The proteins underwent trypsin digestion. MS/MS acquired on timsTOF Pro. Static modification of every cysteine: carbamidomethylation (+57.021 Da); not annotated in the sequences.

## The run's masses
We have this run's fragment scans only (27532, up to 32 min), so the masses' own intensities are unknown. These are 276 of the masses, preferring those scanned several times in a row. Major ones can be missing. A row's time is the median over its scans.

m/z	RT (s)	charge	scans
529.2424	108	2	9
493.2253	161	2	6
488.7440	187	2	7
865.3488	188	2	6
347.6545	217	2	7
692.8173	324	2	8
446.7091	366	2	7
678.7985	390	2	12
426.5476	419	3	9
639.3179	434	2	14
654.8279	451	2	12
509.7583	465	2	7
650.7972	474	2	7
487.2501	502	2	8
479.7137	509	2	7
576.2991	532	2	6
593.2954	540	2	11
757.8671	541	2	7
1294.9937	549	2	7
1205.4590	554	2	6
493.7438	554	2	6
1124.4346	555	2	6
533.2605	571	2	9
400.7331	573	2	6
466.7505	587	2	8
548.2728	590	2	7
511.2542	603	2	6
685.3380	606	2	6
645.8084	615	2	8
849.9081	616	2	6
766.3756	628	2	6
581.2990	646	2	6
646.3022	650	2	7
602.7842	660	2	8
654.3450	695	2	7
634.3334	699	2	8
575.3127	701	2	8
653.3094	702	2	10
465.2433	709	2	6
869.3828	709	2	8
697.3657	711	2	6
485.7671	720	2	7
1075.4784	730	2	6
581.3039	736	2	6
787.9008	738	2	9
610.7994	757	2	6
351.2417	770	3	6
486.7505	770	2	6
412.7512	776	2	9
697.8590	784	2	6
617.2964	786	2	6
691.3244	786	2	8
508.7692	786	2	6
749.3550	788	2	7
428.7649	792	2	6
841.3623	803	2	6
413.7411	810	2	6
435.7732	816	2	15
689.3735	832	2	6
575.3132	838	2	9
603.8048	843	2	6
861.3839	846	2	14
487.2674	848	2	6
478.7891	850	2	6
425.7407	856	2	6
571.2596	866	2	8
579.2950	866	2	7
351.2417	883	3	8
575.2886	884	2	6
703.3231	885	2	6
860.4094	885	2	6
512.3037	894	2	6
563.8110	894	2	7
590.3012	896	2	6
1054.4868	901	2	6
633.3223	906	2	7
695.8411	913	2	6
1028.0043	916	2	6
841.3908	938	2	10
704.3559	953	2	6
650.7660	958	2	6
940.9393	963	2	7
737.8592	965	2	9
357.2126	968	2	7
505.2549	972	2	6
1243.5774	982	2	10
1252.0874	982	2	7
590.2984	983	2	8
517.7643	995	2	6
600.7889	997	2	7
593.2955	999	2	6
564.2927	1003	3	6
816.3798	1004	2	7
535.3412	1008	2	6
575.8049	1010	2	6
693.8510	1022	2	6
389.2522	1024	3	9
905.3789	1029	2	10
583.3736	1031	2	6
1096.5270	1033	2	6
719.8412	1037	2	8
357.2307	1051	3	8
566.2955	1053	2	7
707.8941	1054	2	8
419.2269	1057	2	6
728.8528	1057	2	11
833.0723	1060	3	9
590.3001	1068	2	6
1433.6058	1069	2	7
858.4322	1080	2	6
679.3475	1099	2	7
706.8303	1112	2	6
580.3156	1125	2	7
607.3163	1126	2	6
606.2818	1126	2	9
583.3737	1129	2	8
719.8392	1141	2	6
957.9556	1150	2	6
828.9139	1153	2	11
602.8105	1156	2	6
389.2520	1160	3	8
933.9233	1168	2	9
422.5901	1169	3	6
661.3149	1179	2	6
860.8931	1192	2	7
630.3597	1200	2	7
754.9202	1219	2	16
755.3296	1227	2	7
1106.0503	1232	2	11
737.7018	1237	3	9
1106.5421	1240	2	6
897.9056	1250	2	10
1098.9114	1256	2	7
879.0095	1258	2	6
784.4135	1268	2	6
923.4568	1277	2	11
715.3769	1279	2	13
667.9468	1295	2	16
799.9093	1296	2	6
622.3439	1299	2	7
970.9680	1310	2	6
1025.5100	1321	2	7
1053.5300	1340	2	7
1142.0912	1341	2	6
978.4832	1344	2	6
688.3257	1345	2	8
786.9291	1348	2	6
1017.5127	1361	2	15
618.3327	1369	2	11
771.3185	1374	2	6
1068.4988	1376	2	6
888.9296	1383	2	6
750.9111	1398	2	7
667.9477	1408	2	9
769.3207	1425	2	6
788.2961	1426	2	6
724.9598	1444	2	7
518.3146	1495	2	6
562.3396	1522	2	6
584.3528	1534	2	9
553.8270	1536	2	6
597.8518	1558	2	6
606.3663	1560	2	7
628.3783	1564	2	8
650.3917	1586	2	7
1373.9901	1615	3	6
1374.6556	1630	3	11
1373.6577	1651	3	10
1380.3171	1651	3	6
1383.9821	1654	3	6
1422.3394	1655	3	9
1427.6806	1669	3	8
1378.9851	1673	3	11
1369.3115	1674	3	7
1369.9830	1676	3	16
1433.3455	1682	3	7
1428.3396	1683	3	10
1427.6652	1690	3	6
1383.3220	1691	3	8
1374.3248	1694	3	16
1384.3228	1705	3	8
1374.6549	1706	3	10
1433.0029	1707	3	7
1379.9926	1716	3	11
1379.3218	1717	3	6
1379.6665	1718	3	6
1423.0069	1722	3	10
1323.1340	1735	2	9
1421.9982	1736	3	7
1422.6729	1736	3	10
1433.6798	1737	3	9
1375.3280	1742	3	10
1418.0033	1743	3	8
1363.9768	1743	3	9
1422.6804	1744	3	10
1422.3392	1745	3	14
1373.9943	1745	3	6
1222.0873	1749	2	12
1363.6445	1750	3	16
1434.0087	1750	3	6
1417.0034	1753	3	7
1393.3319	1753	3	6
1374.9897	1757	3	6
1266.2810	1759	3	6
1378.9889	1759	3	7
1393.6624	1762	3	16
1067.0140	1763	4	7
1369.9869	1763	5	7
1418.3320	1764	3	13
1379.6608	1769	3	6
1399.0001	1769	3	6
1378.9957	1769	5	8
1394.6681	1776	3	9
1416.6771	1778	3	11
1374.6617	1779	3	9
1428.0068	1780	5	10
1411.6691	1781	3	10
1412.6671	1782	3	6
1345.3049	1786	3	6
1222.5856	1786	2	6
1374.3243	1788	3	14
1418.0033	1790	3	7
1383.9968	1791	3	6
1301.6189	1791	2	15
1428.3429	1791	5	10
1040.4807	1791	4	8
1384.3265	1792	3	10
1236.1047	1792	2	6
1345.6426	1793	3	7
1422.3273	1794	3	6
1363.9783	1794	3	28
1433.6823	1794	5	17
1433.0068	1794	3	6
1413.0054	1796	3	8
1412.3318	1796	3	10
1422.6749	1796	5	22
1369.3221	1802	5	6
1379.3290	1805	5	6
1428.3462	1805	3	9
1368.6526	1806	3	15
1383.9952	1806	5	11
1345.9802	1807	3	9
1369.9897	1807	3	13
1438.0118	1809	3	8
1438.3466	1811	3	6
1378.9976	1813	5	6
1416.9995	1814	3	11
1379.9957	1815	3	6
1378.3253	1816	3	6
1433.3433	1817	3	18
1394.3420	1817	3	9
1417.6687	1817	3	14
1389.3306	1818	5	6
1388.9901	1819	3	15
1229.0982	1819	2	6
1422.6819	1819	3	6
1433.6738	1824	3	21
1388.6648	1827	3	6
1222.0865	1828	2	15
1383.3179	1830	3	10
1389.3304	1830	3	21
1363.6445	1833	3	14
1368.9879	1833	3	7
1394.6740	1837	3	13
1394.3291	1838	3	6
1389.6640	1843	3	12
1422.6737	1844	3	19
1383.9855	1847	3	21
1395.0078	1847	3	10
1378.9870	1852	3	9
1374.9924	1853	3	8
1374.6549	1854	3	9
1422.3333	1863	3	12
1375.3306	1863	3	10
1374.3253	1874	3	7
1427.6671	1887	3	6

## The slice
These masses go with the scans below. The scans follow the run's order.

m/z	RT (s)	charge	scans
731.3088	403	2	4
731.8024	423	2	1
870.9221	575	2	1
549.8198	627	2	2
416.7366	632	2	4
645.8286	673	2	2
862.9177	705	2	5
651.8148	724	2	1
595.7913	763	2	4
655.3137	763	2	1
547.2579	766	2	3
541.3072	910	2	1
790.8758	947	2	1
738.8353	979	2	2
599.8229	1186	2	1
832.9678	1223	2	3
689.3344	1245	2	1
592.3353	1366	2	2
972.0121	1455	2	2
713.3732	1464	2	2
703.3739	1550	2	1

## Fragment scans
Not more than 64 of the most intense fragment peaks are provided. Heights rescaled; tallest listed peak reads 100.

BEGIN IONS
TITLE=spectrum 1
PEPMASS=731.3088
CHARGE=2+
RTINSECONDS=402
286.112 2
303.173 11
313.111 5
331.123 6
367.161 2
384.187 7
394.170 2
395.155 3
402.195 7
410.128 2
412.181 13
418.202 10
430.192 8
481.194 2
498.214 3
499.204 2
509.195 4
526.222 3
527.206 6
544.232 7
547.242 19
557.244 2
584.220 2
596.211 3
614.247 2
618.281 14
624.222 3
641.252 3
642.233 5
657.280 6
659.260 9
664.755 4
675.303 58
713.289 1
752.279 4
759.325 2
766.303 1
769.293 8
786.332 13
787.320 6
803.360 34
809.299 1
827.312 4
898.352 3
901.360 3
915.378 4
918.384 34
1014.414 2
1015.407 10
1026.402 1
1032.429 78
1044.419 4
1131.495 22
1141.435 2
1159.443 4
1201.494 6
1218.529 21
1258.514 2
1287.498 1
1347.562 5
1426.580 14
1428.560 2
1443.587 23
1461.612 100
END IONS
Putative peptide: GGESVNDQGAEDQR, probability 99%
Marked peaks:
| m/z | ion |
|---|---|
| 303.173 | y2 |
| 418.202 | y3 |
| 547.242 | y4 |
| 618.281 | y5 |
| 675.303 | y6 |
| 803.360 | y7 |
| 918.384 | y8 |
| 1032.429 | y9 |
| 1131.495 | y10 |
| 1218.529 | y11 |
| 1347.562 | y12 |
| 331.123 | b4 |
| 430.192 | b5 |
| 544.232 | b6 |
| 659.260 | b7 |
| 787.320 | b8 |
| 915.378 | b10 |
| 1044.419 | b11 |
| 1159.443 | b12 |
| 1287.498 | b13 |
| 786.332 | y7-NH3 |
| 901.360 | y8-NH3 |
| 1014.414 | y9-H2O |
| 1015.407 | y9-NH3 |
| 557.244 | y10-H2O++ |
| 1201.494 | y11-NH3 |
| 313.111 | b4-H2O |
| 412.181 | b5-H2O |
| 526.222 | b6-H2O |
| 527.206 | b6-NH3 |
| 641.252 | b7-H2O |
| 642.233 | b7-NH3 |
| 827.312 | b9-NH3 |
| 898.352 | b10-NH3 |
| 1026.402 | b11-H2O |
| 1141.435 | b12-H2O |
| 402.195 | a5 |
| 759.325 | a8 |
| 1461.612 | prec |

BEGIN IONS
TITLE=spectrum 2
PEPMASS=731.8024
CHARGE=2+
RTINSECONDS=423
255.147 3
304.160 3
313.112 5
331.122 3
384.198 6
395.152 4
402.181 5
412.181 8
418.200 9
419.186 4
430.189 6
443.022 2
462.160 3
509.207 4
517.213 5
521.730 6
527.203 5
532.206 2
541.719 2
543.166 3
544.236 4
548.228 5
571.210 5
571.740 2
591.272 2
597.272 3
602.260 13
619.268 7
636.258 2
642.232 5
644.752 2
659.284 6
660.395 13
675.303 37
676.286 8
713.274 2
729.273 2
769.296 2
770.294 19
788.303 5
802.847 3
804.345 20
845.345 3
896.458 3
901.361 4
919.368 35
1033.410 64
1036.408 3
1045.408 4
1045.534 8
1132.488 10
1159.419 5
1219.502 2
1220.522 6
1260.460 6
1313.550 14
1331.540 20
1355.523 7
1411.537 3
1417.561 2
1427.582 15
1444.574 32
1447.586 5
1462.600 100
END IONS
Compared with scan 1, the neutral mass is about 0.99 Da heavier. Recurring here: scan 1's b4, b5 and b6. Shifted by that mass: that scan's y2 to 304.160, y3 to 419.186, y4 to 548.228, y5 to 619.268, y6 to 676.286.
Putative peptide: GGESVNDQGAEDQ[Deamidated]R, probability 95%
Marked peaks:
| m/z | ion |
|---|---|
| 304.160 | y2 |
| 419.186 | y3 |
| 548.228 | y4 |
| 619.268 | y5 |
| 676.286 | y6 |
| 804.345 | y7 |
| 919.368 | y8 |
| 1033.410 | y9 |
| 517.213 | y9++ |
| 1132.488 | y10 |
| 1219.502 | y11 |
| 331.122 | b4 |
| 430.189 | b5 |
| 544.236 | b6 |
| 901.361 | y8-H2O |
| 1331.540 | y12-NH3 |
| 313.112 | b4-H2O |
| 412.181 | b5-H2O |
| 527.203 | b6-NH3 |
| 642.232 | b7-NH3 |
| 769.296 | b8-H2O |
| 770.294 | b8-NH3 |
| 1462.600 | prec |

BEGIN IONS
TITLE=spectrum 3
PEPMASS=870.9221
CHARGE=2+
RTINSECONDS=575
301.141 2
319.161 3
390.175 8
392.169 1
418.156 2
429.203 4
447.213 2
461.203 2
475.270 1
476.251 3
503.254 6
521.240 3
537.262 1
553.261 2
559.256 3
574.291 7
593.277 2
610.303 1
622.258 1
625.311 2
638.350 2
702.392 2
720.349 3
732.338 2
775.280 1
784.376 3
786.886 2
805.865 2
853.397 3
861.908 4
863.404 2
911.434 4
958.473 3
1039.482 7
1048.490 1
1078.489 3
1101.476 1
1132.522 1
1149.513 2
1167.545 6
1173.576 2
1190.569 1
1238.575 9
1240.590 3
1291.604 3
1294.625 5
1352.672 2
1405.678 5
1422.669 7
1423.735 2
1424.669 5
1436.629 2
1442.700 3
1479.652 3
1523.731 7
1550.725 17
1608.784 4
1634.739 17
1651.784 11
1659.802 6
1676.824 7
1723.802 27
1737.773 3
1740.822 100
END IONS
Putative peptide: LM[Oxidation]EIAQQQHAQQQTA, probability 90%
Marked peaks:
| m/z | ion |
|---|---|
| 319.161 | y3 |
| 447.213 | y4 |
| 911.434 | y8 |
| 1039.482 | y9 |
| 1167.545 | y10 |
| 1238.575 | y11 |
| 390.175 | b3 |
| 503.254 | b4 |
| 574.291 | b5 |
| 958.473 | b8 |
| 1294.625 | b11 |
| 1422.669 | b12 |
| 1550.725 | b13 |
| 1651.784 | b14 |
| 429.203 | y4-H2O |
| 732.338 | y13-NH3++ |
| 805.865 | y14-NH3++ |
| 638.350 | b6-CH4SO |
| 1078.489 | b9-NH3 |
| 1149.513 | b10-NH3 |
| 1405.678 | b12-NH3 |
| 1634.739 | b14-NH3 |
| 861.908 | prec-H2O++ |
| 1740.822 | prec |
| 461.203 | int(M[Oxidation]EIA) |

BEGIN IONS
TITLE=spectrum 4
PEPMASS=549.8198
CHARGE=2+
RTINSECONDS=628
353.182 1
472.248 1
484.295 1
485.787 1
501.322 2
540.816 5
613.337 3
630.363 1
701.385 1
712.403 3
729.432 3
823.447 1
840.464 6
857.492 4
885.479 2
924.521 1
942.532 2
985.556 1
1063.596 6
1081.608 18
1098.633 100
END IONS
Putative peptide: QIQVEGLRR, probability 99%
Marked peaks:
| m/z | ion |
|---|---|
| 501.322 | y4 |
| 630.363 | y5 |
| 729.432 | y6 |
| 857.492 | y7 |
| 485.787 | y8++ |
| 924.521 | b8 |
| 484.295 | y4-NH3 |
| 613.337 | y5-NH3 |
| 712.403 | y6-NH3 |
| 840.464 | y7-NH3 |
| 353.182 | b3-NH3 |
| 540.816 | prec-H2O++ |
| 1098.633 | prec |

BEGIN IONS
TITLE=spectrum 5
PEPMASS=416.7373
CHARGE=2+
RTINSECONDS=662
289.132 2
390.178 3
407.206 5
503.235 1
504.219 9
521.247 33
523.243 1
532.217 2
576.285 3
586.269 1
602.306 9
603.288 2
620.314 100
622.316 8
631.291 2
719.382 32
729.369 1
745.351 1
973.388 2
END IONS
Putative peptide: LVVNTMR, probability 99%
Marked peaks:
| m/z | ion |
|---|---|
| 407.206 | y3 |
| 521.247 | y4 |
| 620.314 | y5 |
| 719.382 | y6 |
| 289.132 | y2-NH3 |
| 390.178 | y3-NH3 |
| 503.235 | y4-H2O |
| 504.219 | y4-NH3 |
| 602.306 | y5-H2O |
| 603.288 | y5-NH3 |

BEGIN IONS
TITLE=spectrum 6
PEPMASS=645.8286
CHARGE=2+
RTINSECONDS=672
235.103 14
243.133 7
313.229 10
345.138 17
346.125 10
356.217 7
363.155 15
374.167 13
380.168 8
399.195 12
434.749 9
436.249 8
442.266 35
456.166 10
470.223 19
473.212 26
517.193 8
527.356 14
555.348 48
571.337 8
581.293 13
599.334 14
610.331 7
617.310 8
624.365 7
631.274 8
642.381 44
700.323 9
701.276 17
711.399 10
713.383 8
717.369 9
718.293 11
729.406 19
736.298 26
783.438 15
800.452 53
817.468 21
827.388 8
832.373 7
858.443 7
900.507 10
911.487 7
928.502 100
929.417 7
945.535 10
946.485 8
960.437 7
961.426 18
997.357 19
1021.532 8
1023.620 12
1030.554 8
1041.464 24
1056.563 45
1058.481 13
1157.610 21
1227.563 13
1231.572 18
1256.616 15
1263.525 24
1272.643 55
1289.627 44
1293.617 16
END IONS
Putative peptide: AKIELSSAQQTD, probability 99%
Marked peaks:
| m/z | ion |
|---|---|
| 363.155 | y3 |
| 736.298 | y7 |
| 313.229 | b3 |
| 442.266 | b4 |
| 555.348 | b5 |
| 642.381 | b6 |
| 729.406 | b7 |
| 800.452 | b8 |
| 928.502 | b9 |
| 1056.563 | b10 |
| 1157.610 | b11 |
| 345.138 | y3-H2O |
| 346.125 | y3-NH3 |
| 631.274 | y6-H2O |
| 718.293 | y7-H2O |
| 832.373 | y8-NH3 |
| 960.437 | y9-H2O |
| 961.426 | y9-NH3 |
| 624.365 | b6-H2O |
| 711.399 | b7-H2O |
| 783.438 | b8-NH3 |
| 911.487 | b9-NH3 |
| 527.356 | a5 |
| 900.507 | a9 |
| 243.133 | int(IE) |
| 356.217 | int(IEL) |
| 374.167 | int(SSAQ) |

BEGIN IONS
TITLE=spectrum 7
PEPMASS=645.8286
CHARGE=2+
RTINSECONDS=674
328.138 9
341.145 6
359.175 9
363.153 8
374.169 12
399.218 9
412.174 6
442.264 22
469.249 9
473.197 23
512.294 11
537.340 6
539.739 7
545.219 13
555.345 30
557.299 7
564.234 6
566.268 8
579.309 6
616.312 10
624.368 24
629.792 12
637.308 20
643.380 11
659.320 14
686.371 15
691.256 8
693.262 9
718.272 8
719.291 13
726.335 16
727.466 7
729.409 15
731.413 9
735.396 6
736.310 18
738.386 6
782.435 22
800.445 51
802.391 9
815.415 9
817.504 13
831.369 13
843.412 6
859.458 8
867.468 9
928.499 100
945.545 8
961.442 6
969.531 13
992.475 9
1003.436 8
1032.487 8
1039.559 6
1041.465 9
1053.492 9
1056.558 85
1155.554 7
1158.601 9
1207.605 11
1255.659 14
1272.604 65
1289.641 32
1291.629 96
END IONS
The same precursor as scan 6 and at about the same time. Recurring here: that scan's b4, b5, b7, b8, b9, b10, y3 and y7.
Putative peptide: AKIELSSAQQTD, probability 99%
Marked peaks:
| m/z | ion |
|---|---|
| 363.153 | y3 |
| 736.310 | y7 |
| 442.264 | b4 |
| 555.345 | b5 |
| 729.409 | b7 |
| 800.445 | b8 |
| 928.499 | b9 |
| 1056.558 | b10 |
| 579.309 | b11++ |
| 473.197 | y4-H2O |
| 545.219 | y5-NH3 |
| 719.291 | y7-NH3 |
| 831.369 | y8-H2O |
| 537.340 | b5-H2O |
| 624.368 | b6-H2O |
| 782.435 | b8-H2O |
| 637.308 | prec-NH3++ |

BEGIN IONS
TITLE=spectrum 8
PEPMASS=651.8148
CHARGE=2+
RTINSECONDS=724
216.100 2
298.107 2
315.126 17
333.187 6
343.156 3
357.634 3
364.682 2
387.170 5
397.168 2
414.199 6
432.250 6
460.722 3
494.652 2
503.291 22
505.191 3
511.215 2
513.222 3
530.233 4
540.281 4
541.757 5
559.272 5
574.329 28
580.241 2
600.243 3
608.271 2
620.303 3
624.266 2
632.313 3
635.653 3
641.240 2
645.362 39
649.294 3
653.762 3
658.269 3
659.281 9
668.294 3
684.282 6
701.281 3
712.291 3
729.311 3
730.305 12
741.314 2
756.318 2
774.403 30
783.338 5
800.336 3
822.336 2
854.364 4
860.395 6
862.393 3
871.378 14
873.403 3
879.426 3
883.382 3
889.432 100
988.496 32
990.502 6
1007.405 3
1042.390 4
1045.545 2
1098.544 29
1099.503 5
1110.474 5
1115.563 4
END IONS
Putative peptide: ADQVDEAAAVTGR, probability 99%
Marked peaks:
| m/z | ion |
|---|---|
| 333.187 | y3 |
| 432.250 | y4 |
| 503.291 | y5 |
| 574.329 | y6 |
| 645.362 | y7 |
| 774.403 | y8 |
| 889.432 | y9 |
| 988.496 | y10 |
| 315.126 | b3 |
| 414.199 | b4 |
| 658.269 | b6 |
| 729.311 | b7 |
| 800.336 | b8 |
| 871.378 | b9 |
| 1098.544 | y11-H2O |
| 298.107 | b3-NH3 |
| 397.168 | b4-NH3 |
| 511.215 | b5-H2O |
| 641.240 | b6-NH3 |
| 712.291 | b7-NH3 |
| 854.364 | b9-NH3 |

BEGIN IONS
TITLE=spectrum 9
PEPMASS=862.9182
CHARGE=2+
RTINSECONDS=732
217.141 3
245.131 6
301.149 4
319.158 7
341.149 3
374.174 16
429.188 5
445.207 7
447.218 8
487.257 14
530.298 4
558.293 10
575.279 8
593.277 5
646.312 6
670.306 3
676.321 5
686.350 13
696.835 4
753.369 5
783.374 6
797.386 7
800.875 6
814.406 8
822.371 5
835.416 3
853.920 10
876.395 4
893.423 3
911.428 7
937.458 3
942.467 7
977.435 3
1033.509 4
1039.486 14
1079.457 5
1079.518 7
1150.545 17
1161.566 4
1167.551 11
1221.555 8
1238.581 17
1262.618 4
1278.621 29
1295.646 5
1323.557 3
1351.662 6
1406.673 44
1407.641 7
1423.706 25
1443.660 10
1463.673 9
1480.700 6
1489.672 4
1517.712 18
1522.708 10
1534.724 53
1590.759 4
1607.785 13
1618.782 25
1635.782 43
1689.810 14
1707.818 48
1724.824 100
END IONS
Against scan 3, the neutral mass is about 16.01 Da lighter. Shared peaks include that scan's y3, y4, y8, y9, y10 and y11. Moved by the same mass: scan 3's b3 to 374.174, b4 to 487.257, b5 to 558.293, b8 to 942.467, b11 to 1278.621.
Putative peptide: LMEIAQQQHAQQQTA, probability 99%
Marked peaks:
| m/z | ion |
|---|---|
| 319.158 | y3 |
| 447.218 | y4 |
| 575.279 | y5 |
| 646.312 | y6 |
| 783.374 | y7 |
| 911.428 | y8 |
| 1039.486 | y9 |
| 1167.551 | y10 |
| 1238.581 | y11 |
| 1351.662 | y12 |
| 1480.700 | y13 |
| 245.131 | b2 |
| 374.174 | b3 |
| 487.257 | b4 |
| 558.293 | b5 |
| 686.350 | b6 |
| 814.406 | b7 |
| 942.467 | b8 |
| 1079.518 | b9 |
| 1150.545 | b10 |
| 1278.621 | b11 |
| 1406.673 | b12 |
| 1534.724 | b13 |
| 1635.782 | b14 |
| 301.149 | y3-H2O |
| 893.423 | y8-H2O |
| 1221.555 | y11-NH3 |
| 1463.673 | y13-NH3 |
| 797.386 | b7-NH3 |
| 1517.712 | b13-NH3 |
| 530.298 | a5 |
| 1607.785 | a14 |
| 853.920 | prec-H2O++ |
| 1724.824 | prec |
| 445.207 | int(MEIA) |

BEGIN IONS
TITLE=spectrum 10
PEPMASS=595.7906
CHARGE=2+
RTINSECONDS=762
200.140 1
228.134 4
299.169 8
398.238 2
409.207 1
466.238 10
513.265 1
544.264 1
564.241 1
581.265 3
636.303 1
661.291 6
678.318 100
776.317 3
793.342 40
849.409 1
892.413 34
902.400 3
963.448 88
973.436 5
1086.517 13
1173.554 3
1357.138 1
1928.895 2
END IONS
Putative peptide: NIAVDPDYQR, probability 99%
Marked peaks:
| m/z | ion |
|---|---|
| 466.238 | y3 |
| 581.265 | y4 |
| 678.318 | y5 |
| 793.342 | y6 |
| 892.413 | y7 |
| 963.448 | y8 |
| 228.134 | b2 |
| 299.169 | b3 |
| 398.238 | b4 |
| 513.265 | b5 |
| 564.241 | y4-NH3 |
| 661.291 | y5-NH3 |
| 776.317 | y6-NH3 |
| 200.140 | a2 |

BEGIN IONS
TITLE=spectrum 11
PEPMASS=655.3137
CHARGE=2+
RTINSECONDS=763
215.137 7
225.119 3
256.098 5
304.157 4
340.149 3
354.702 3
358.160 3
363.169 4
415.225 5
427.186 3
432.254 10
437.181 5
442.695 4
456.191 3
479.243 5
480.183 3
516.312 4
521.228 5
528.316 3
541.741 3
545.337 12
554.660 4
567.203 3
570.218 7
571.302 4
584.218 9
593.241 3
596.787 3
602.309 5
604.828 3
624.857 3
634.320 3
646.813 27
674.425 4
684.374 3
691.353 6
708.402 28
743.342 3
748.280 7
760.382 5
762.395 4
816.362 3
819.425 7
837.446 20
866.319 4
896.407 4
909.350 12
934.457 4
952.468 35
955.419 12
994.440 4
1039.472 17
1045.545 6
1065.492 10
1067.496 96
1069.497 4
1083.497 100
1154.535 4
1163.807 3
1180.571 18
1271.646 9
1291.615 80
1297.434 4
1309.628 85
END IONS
Putative peptide: ELDDEYLKER, probability 99%
Marked peaks:
| m/z | ion |
|---|---|
| 304.157 | y2 |
| 432.254 | y3 |
| 545.337 | y4 |
| 708.402 | y5 |
| 354.702 | y5++ |
| 837.446 | y6 |
| 952.468 | y7 |
| 1067.496 | y8 |
| 1180.571 | y9 |
| 358.160 | b3 |
| 415.225 | y3-NH3 |
| 528.316 | y4-NH3 |
| 819.425 | y6-H2O |
| 934.457 | y7-H2O |
| 225.119 | b2-H2O |
| 340.149 | b3-H2O |
| 584.218 | b5-H2O |
| 215.137 | a2 |
| 646.813 | prec-NH3++ |
| 1309.628 | prec |

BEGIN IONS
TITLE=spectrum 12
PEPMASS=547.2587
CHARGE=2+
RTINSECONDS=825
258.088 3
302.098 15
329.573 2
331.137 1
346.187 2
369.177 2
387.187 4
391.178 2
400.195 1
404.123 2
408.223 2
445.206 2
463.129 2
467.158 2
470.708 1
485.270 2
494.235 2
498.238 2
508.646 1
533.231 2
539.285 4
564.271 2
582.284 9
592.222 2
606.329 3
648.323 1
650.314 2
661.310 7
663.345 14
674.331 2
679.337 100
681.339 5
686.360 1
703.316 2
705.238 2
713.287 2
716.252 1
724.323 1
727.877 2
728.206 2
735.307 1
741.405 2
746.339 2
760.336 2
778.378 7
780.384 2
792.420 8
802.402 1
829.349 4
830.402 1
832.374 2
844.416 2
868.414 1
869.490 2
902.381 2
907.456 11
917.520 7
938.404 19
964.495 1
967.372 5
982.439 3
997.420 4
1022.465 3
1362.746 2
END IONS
Putative peptide: ADDLPSSFGGK, probability 99%
Marked peaks:
| m/z | ion |
|---|---|
| 408.223 | y4 |
| 582.284 | y6 |
| 679.337 | y7 |
| 792.420 | y8 |
| 907.456 | y9 |
| 1022.465 | y10 |
| 302.098 | b3 |
| 564.271 | y6-H2O |
| 533.231 | int(PSSFGG) |

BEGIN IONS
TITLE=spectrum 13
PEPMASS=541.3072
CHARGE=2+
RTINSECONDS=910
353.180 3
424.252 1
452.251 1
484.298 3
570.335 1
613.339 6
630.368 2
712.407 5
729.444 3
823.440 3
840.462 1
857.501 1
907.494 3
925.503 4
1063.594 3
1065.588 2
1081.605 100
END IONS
Relative to scan 4, this peptide measures about 17.03 Da lighter. The peaks in common include scan 4's y5, y6 and y7. Shifted by that mass: scan 4's b8 to 907.494.
Putative peptide: [Gln->pyro-Glu]-QIQVEGLRR, probability 99%
Marked peaks:
| m/z | ion |
|---|---|
| 630.368 | y5 |
| 729.444 | y6 |
| 857.501 | y7 |
| 353.180 | b3 |
| 452.251 | b4 |
| 907.494 | b8 |
| 484.298 | y4-NH3 |
| 613.339 | y5-NH3 |
| 712.407 | y6-NH3 |
| 840.462 | y7-NH3 |
| 1081.605 | prec |

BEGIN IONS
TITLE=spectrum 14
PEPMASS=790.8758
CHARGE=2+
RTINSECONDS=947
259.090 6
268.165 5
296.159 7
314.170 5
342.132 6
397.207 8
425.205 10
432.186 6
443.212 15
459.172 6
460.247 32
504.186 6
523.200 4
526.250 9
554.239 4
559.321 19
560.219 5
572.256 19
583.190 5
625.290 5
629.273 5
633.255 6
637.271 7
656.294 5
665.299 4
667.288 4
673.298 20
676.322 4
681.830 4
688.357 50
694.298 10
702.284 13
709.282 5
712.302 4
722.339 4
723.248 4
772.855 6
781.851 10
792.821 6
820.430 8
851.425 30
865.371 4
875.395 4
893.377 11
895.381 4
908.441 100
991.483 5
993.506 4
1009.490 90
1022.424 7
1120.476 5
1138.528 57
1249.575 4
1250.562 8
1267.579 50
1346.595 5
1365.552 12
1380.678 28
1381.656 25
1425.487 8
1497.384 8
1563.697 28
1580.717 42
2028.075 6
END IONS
Putative peptide: EAIEETGYEVGEVR, probability 99%
Marked peaks:
| m/z | ion |
|---|---|
| 460.247 | y4 |
| 559.321 | y5 |
| 688.357 | y6 |
| 851.425 | y7 |
| 908.441 | y8 |
| 1009.490 | y9 |
| 1138.528 | y10 |
| 1267.579 | y11 |
| 1380.678 | y12 |
| 314.170 | b3 |
| 443.212 | b4 |
| 572.256 | b5 |
| 673.298 | b6 |
| 893.377 | b8 |
| 1022.424 | b9 |
| 991.483 | y9-H2O |
| 1249.575 | y11-H2O |
| 1250.562 | y11-NH3 |
| 625.290 | y11-H2O++ |
| 681.830 | y12-H2O++ |
| 296.159 | b3-H2O |
| 425.205 | b4-H2O |
| 554.239 | b5-H2O |
| 712.302 | b7-H2O |
| 875.395 | b8-H2O |
| 259.090 | int(EE) |

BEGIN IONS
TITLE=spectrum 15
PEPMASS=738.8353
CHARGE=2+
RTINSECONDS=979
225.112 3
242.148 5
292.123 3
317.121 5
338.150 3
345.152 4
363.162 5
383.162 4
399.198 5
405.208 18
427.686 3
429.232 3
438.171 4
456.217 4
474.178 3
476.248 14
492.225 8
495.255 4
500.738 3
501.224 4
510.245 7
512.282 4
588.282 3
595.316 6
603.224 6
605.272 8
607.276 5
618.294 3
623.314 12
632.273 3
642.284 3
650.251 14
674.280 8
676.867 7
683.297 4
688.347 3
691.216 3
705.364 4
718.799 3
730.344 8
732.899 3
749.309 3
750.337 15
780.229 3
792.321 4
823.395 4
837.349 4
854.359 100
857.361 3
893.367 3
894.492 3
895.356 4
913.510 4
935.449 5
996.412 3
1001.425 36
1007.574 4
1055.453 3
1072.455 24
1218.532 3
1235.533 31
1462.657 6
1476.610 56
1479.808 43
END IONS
Putative peptide: IQYAFPDNEGHVS, probability 99%
Marked peaks:
| m/z | ion |
|---|---|
| 399.198 | y4 |
| 642.284 | y6 |
| 854.359 | y8 |
| 427.686 | y8++ |
| 1001.425 | y9 |
| 501.224 | y9++ |
| 1072.455 | y10 |
| 1235.533 | y11 |
| 242.148 | b2 |
| 405.208 | b3 |
| 476.248 | b4 |
| 623.314 | b5 |
| 837.349 | y8-NH3 |
| 1055.453 | y10-NH3 |
| 363.162 | int(QYA) |
| 438.171 | int(NEGH) |
| 650.251 | int(PDNEGH) |

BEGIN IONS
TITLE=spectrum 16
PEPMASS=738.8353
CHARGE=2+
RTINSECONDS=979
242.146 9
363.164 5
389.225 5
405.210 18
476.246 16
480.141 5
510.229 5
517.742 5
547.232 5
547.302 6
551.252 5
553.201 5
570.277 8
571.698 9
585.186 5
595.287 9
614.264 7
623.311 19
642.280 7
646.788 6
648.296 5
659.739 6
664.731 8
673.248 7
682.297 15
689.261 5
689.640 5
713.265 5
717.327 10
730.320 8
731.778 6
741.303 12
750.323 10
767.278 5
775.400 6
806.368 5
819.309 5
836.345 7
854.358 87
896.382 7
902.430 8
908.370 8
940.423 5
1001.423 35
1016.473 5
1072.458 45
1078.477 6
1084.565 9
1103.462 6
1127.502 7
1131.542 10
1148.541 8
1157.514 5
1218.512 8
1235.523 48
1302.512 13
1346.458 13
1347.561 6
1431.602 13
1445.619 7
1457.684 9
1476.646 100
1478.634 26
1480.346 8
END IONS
Same precursor as scan 15 and at about the same time. The peaks in common include that scan's b3, b4, b5, y6, y8, y9, y10 and y11.
Putative peptide: IQYAFPDNEGHVS, probability 99%
Marked peaks:
| m/z | ion |
|---|---|
| 642.280 | y6 |
| 854.358 | y8 |
| 1001.423 | y9 |
| 1072.458 | y10 |
| 1235.523 | y11 |
| 682.297 | y12++ |
| 242.146 | b2 |
| 405.210 | b3 |
| 476.246 | b4 |
| 623.311 | b5 |
| 1078.477 | b9 |
| 510.229 | y5-H2O |
| 836.345 | y8-H2O |
| 730.320 | prec-NH3++ |
| 363.164 | int(QYA) |

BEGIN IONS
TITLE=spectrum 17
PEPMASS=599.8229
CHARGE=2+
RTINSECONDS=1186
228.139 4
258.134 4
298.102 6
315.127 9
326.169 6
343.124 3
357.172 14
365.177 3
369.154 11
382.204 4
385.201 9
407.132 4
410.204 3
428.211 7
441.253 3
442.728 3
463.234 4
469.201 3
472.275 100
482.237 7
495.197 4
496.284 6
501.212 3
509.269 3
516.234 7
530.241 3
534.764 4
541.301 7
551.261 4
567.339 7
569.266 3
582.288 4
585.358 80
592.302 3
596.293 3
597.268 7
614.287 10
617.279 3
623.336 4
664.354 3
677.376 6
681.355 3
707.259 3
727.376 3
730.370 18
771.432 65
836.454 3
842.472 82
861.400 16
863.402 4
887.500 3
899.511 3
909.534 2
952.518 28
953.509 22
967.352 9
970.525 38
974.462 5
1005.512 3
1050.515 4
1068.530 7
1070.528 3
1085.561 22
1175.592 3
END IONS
Putative peptide: LDQAWLPVEK, probability 99%
Marked peaks:
| m/z | ion |
|---|---|
| 472.275 | y4 |
| 585.358 | y5 |
| 771.432 | y6 |
| 842.472 | y7 |
| 970.525 | y8 |
| 1085.561 | y9 |
| 357.172 | b3 |
| 428.211 | b4 |
| 614.287 | b5 |
| 727.376 | b6 |
| 567.339 | y5-H2O |
| 952.518 | y8-H2O |
| 953.509 | y8-NH3 |
| 1068.530 | y9-NH3 |
| 534.764 | y9-NH3++ |
| 410.204 | b4-H2O |
| 596.293 | b5-H2O |
| 597.268 | b5-NH3 |
| 315.127 | int(DQA) |
| 326.169 | int(PVE) |

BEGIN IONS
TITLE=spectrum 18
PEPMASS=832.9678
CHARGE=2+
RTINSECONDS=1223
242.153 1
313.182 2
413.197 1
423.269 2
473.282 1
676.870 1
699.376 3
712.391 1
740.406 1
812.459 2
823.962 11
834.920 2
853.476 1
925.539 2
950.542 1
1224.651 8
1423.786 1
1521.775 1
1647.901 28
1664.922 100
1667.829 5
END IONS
Putative peptide: QIAKPSDLIPELQGR, probability 99%
Marked peaks:
| m/z | ion |
|---|---|
| 473.282 | y4 |
| 699.376 | y6 |
| 812.459 | y7 |
| 925.539 | y8 |
| 1224.651 | y11 |
| 676.870 | y12++ |
| 1423.786 | y13 |
| 712.391 | y13++ |
| 242.153 | b2 |
| 313.182 | b3 |
| 740.406 | b7 |
| 853.476 | b8 |
| 423.269 | b4-H2O |
| 823.962 | prec-H2O++ |
| 1664.922 | prec |

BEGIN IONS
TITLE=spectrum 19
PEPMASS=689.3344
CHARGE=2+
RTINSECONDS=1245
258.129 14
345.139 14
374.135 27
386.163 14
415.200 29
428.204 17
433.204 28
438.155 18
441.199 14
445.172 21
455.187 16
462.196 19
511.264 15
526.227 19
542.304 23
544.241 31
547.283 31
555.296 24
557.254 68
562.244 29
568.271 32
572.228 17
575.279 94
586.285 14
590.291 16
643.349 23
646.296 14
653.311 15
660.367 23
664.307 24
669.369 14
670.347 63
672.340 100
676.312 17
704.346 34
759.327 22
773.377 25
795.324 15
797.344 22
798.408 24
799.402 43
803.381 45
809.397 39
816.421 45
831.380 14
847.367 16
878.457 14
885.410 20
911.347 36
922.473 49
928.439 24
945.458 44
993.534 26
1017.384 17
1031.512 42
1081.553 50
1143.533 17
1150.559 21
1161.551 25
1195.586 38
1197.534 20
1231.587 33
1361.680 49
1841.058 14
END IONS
Putative peptide: QFDALLQEQSAQ, probability 85%
Marked peaks:
| m/z | ion |
|---|---|
| 433.204 | y4 |
| 562.244 | y5 |
| 803.381 | y7 |
| 462.196 | b4 |
| 575.279 | b5 |
| 816.421 | b7 |
| 945.458 | b8 |
| 1231.587 | b11 |
| 374.135 | b3-NH3 |
| 445.172 | b4-NH3 |
| 670.347 | b6-H2O |
| 798.408 | b7-H2O |
| 799.402 | b7-NH3 |
| 928.439 | b8-NH3 |
| 1143.533 | b10-NH3 |
| 547.283 | a5 |
| 345.139 | int(EQS) |
| 386.163 | int(QEQ) |

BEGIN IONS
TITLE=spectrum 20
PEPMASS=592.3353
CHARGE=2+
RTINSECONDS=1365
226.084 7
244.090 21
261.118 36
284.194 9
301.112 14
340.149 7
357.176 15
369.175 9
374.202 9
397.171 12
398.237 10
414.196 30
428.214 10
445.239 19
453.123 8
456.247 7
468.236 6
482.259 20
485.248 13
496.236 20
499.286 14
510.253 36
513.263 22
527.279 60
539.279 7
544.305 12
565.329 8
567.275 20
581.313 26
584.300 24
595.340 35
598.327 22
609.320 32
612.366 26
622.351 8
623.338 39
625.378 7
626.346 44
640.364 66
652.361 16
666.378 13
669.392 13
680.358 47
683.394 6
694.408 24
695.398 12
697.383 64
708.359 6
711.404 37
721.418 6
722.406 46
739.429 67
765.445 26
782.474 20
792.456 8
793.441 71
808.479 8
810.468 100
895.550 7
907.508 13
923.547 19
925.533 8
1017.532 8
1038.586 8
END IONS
Putative peptide: LLGNELVAINQ, probability 99%
Marked peaks:
| m/z | ion |
|---|---|
| 261.118 | y2 |
| 374.202 | y3 |
| 445.239 | y4 |
| 544.305 | y5 |
| 284.194 | b3 |
| 398.237 | b4 |
| 527.279 | b5 |
| 640.364 | b6 |
| 739.429 | b7 |
| 810.468 | b8 |
| 923.547 | b9 |
| 244.090 | y2-NH3 |
| 357.176 | y3-NH3 |
| 428.214 | y4-NH3 |
| 510.253 | b5-NH3 |
| 622.351 | b6-H2O |
| 623.338 | b6-NH3 |
| 721.418 | b7-H2O |
| 722.406 | b7-NH3 |
| 792.456 | b8-H2O |
| 793.441 | b8-NH3 |
| 499.286 | a5 |
| 612.366 | a6 |
| 782.474 | a8 |
| 895.550 | a9 |
| 301.112 | int(GNE) |
| 414.196 | int(LGNE) |

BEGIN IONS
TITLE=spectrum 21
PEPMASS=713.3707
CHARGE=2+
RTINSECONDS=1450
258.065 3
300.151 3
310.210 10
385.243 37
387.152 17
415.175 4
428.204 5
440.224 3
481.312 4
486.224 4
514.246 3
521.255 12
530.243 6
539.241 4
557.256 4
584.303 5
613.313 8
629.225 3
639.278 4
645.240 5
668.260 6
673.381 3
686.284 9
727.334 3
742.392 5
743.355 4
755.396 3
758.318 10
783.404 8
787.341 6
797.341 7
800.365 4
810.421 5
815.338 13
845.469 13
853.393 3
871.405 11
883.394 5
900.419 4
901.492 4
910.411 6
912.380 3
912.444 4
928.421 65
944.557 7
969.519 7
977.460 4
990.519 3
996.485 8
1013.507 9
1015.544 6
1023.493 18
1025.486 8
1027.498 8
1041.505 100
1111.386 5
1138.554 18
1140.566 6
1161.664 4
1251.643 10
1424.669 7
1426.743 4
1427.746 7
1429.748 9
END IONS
Putative peptide: LLQEEEEGLPLVG, probability 99%
Marked peaks:
| m/z | ion |
|---|---|
| 385.243 | y4 |
| 613.313 | b5 |
| 871.405 | b7 |
| 928.421 | b8 |
| 1041.505 | b9 |
| 1138.554 | b10 |
| 1251.643 | b11 |
| 853.393 | b7-H2O |
| 910.411 | b8-H2O |
| 1023.493 | b9-H2O |
| 1013.507 | a9 |
| 310.210 | int(PLV) |
| 387.152 | int(QEE) |

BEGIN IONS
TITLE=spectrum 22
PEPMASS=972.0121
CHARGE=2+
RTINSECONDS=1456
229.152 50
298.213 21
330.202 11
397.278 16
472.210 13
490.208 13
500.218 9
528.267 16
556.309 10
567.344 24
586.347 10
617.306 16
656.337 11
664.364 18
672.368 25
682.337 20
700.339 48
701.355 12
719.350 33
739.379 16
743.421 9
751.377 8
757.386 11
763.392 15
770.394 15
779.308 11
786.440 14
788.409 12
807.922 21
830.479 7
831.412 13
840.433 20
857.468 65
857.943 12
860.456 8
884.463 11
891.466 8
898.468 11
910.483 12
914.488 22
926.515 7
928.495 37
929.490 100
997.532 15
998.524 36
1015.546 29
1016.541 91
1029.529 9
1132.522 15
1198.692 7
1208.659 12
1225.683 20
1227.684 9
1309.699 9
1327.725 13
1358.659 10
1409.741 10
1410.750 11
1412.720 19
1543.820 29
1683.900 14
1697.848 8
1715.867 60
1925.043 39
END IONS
Putative peptide: LAIVSTSNAGTPLTTDATPL, probability 99%
Marked peaks:
| m/z | ion |
|---|---|
| 229.152 | y2 |
| 330.202 | y3 |
| 617.306 | y6 |
| 928.495 | y9 |
| 1029.529 | y10 |
| 1358.659 | y14 |
| 298.213 | b3 |
| 397.278 | b4 |
| 786.440 | b8 |
| 857.468 | b9 |
| 914.488 | b10 |
| 1015.546 | b11 |
| 1225.683 | b13 |
| 700.339 | y7-H2O |
| 910.483 | y9-H2O |
| 567.344 | b6-H2O |
| 840.433 | b9-NH3 |
| 997.532 | b11-H2O |
| 998.524 | b11-NH3 |
| 1208.659 | b13-NH3 |
| 1309.699 | b14-NH3 |
| 1409.741 | b15-H2O |
| 1410.750 | b15-NH3 |
| 1697.848 | b18-NH3 |
| 528.267 | int(PLTTD) |

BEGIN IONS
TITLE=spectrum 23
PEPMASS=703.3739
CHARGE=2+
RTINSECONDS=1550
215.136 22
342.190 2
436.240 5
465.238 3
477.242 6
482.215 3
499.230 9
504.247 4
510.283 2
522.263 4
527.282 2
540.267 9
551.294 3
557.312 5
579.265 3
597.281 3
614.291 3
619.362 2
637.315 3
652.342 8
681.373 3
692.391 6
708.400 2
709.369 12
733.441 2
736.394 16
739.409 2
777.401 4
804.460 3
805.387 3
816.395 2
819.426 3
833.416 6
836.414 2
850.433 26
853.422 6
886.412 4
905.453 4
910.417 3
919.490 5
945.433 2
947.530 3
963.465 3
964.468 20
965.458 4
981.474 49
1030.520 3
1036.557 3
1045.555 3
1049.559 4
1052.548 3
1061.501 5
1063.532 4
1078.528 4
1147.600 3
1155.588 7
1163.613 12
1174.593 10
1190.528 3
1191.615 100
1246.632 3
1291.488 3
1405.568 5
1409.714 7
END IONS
Putative peptide: AGPGSLGPVNMPIPV, probability 90%
Marked peaks:
| m/z | ion |
|---|---|
| 215.136 | y2 |
| 540.267 | b7 |
| 736.394 | b9 |
| 850.433 | b10 |
| 981.474 | b11 |
| 1078.528 | b12 |
| 1191.615 | b13 |
| 1163.613 | y12-NH3 |
| 465.238 | b6-H2O |
| 522.263 | b7-H2O |
| 833.416 | b10-NH3 |
| 963.465 | b11-H2O |
| 1061.501 | b12-NH3 |
| 1174.593 | b13-NH3 |
| 708.400 | a9 |
| 652.342 | int(PVNMPI) |

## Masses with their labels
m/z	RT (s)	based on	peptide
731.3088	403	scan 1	GGESVNDQGAEDQR
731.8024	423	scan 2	GGESVNDQGAEDQ[Deamidated]R
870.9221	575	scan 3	LM[Oxidation]EIAQQQHAQQQTA
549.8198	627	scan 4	QIQVEGLRR
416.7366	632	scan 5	LVVNTMR
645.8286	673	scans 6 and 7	AKIELSSAQQTD
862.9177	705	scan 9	LMEIAQQQHAQQQTA
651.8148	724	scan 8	ADQVDEAAAVTGR
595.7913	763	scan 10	NIAVDPDYQR
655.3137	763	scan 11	ELDDEYLKER
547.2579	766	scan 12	ADDLPSSFGGK
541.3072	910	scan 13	[Gln->pyro-Glu]-QIQVEGLRR
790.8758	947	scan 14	EAIEETGYEVGEVR
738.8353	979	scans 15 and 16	IQYAFPDNEGHVS
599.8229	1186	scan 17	LDQAWLPVEK
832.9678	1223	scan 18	QIAKPSDLIPELQGR
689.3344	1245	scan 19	QFDALLQEQSAQ
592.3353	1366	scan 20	LLGNELVAINQ
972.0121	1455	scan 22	LAIVSTSNAGTPLTTDATPL
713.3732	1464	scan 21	LLQEEEEGLPLVG
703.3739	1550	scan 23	AGPGSLGPVNMPIPV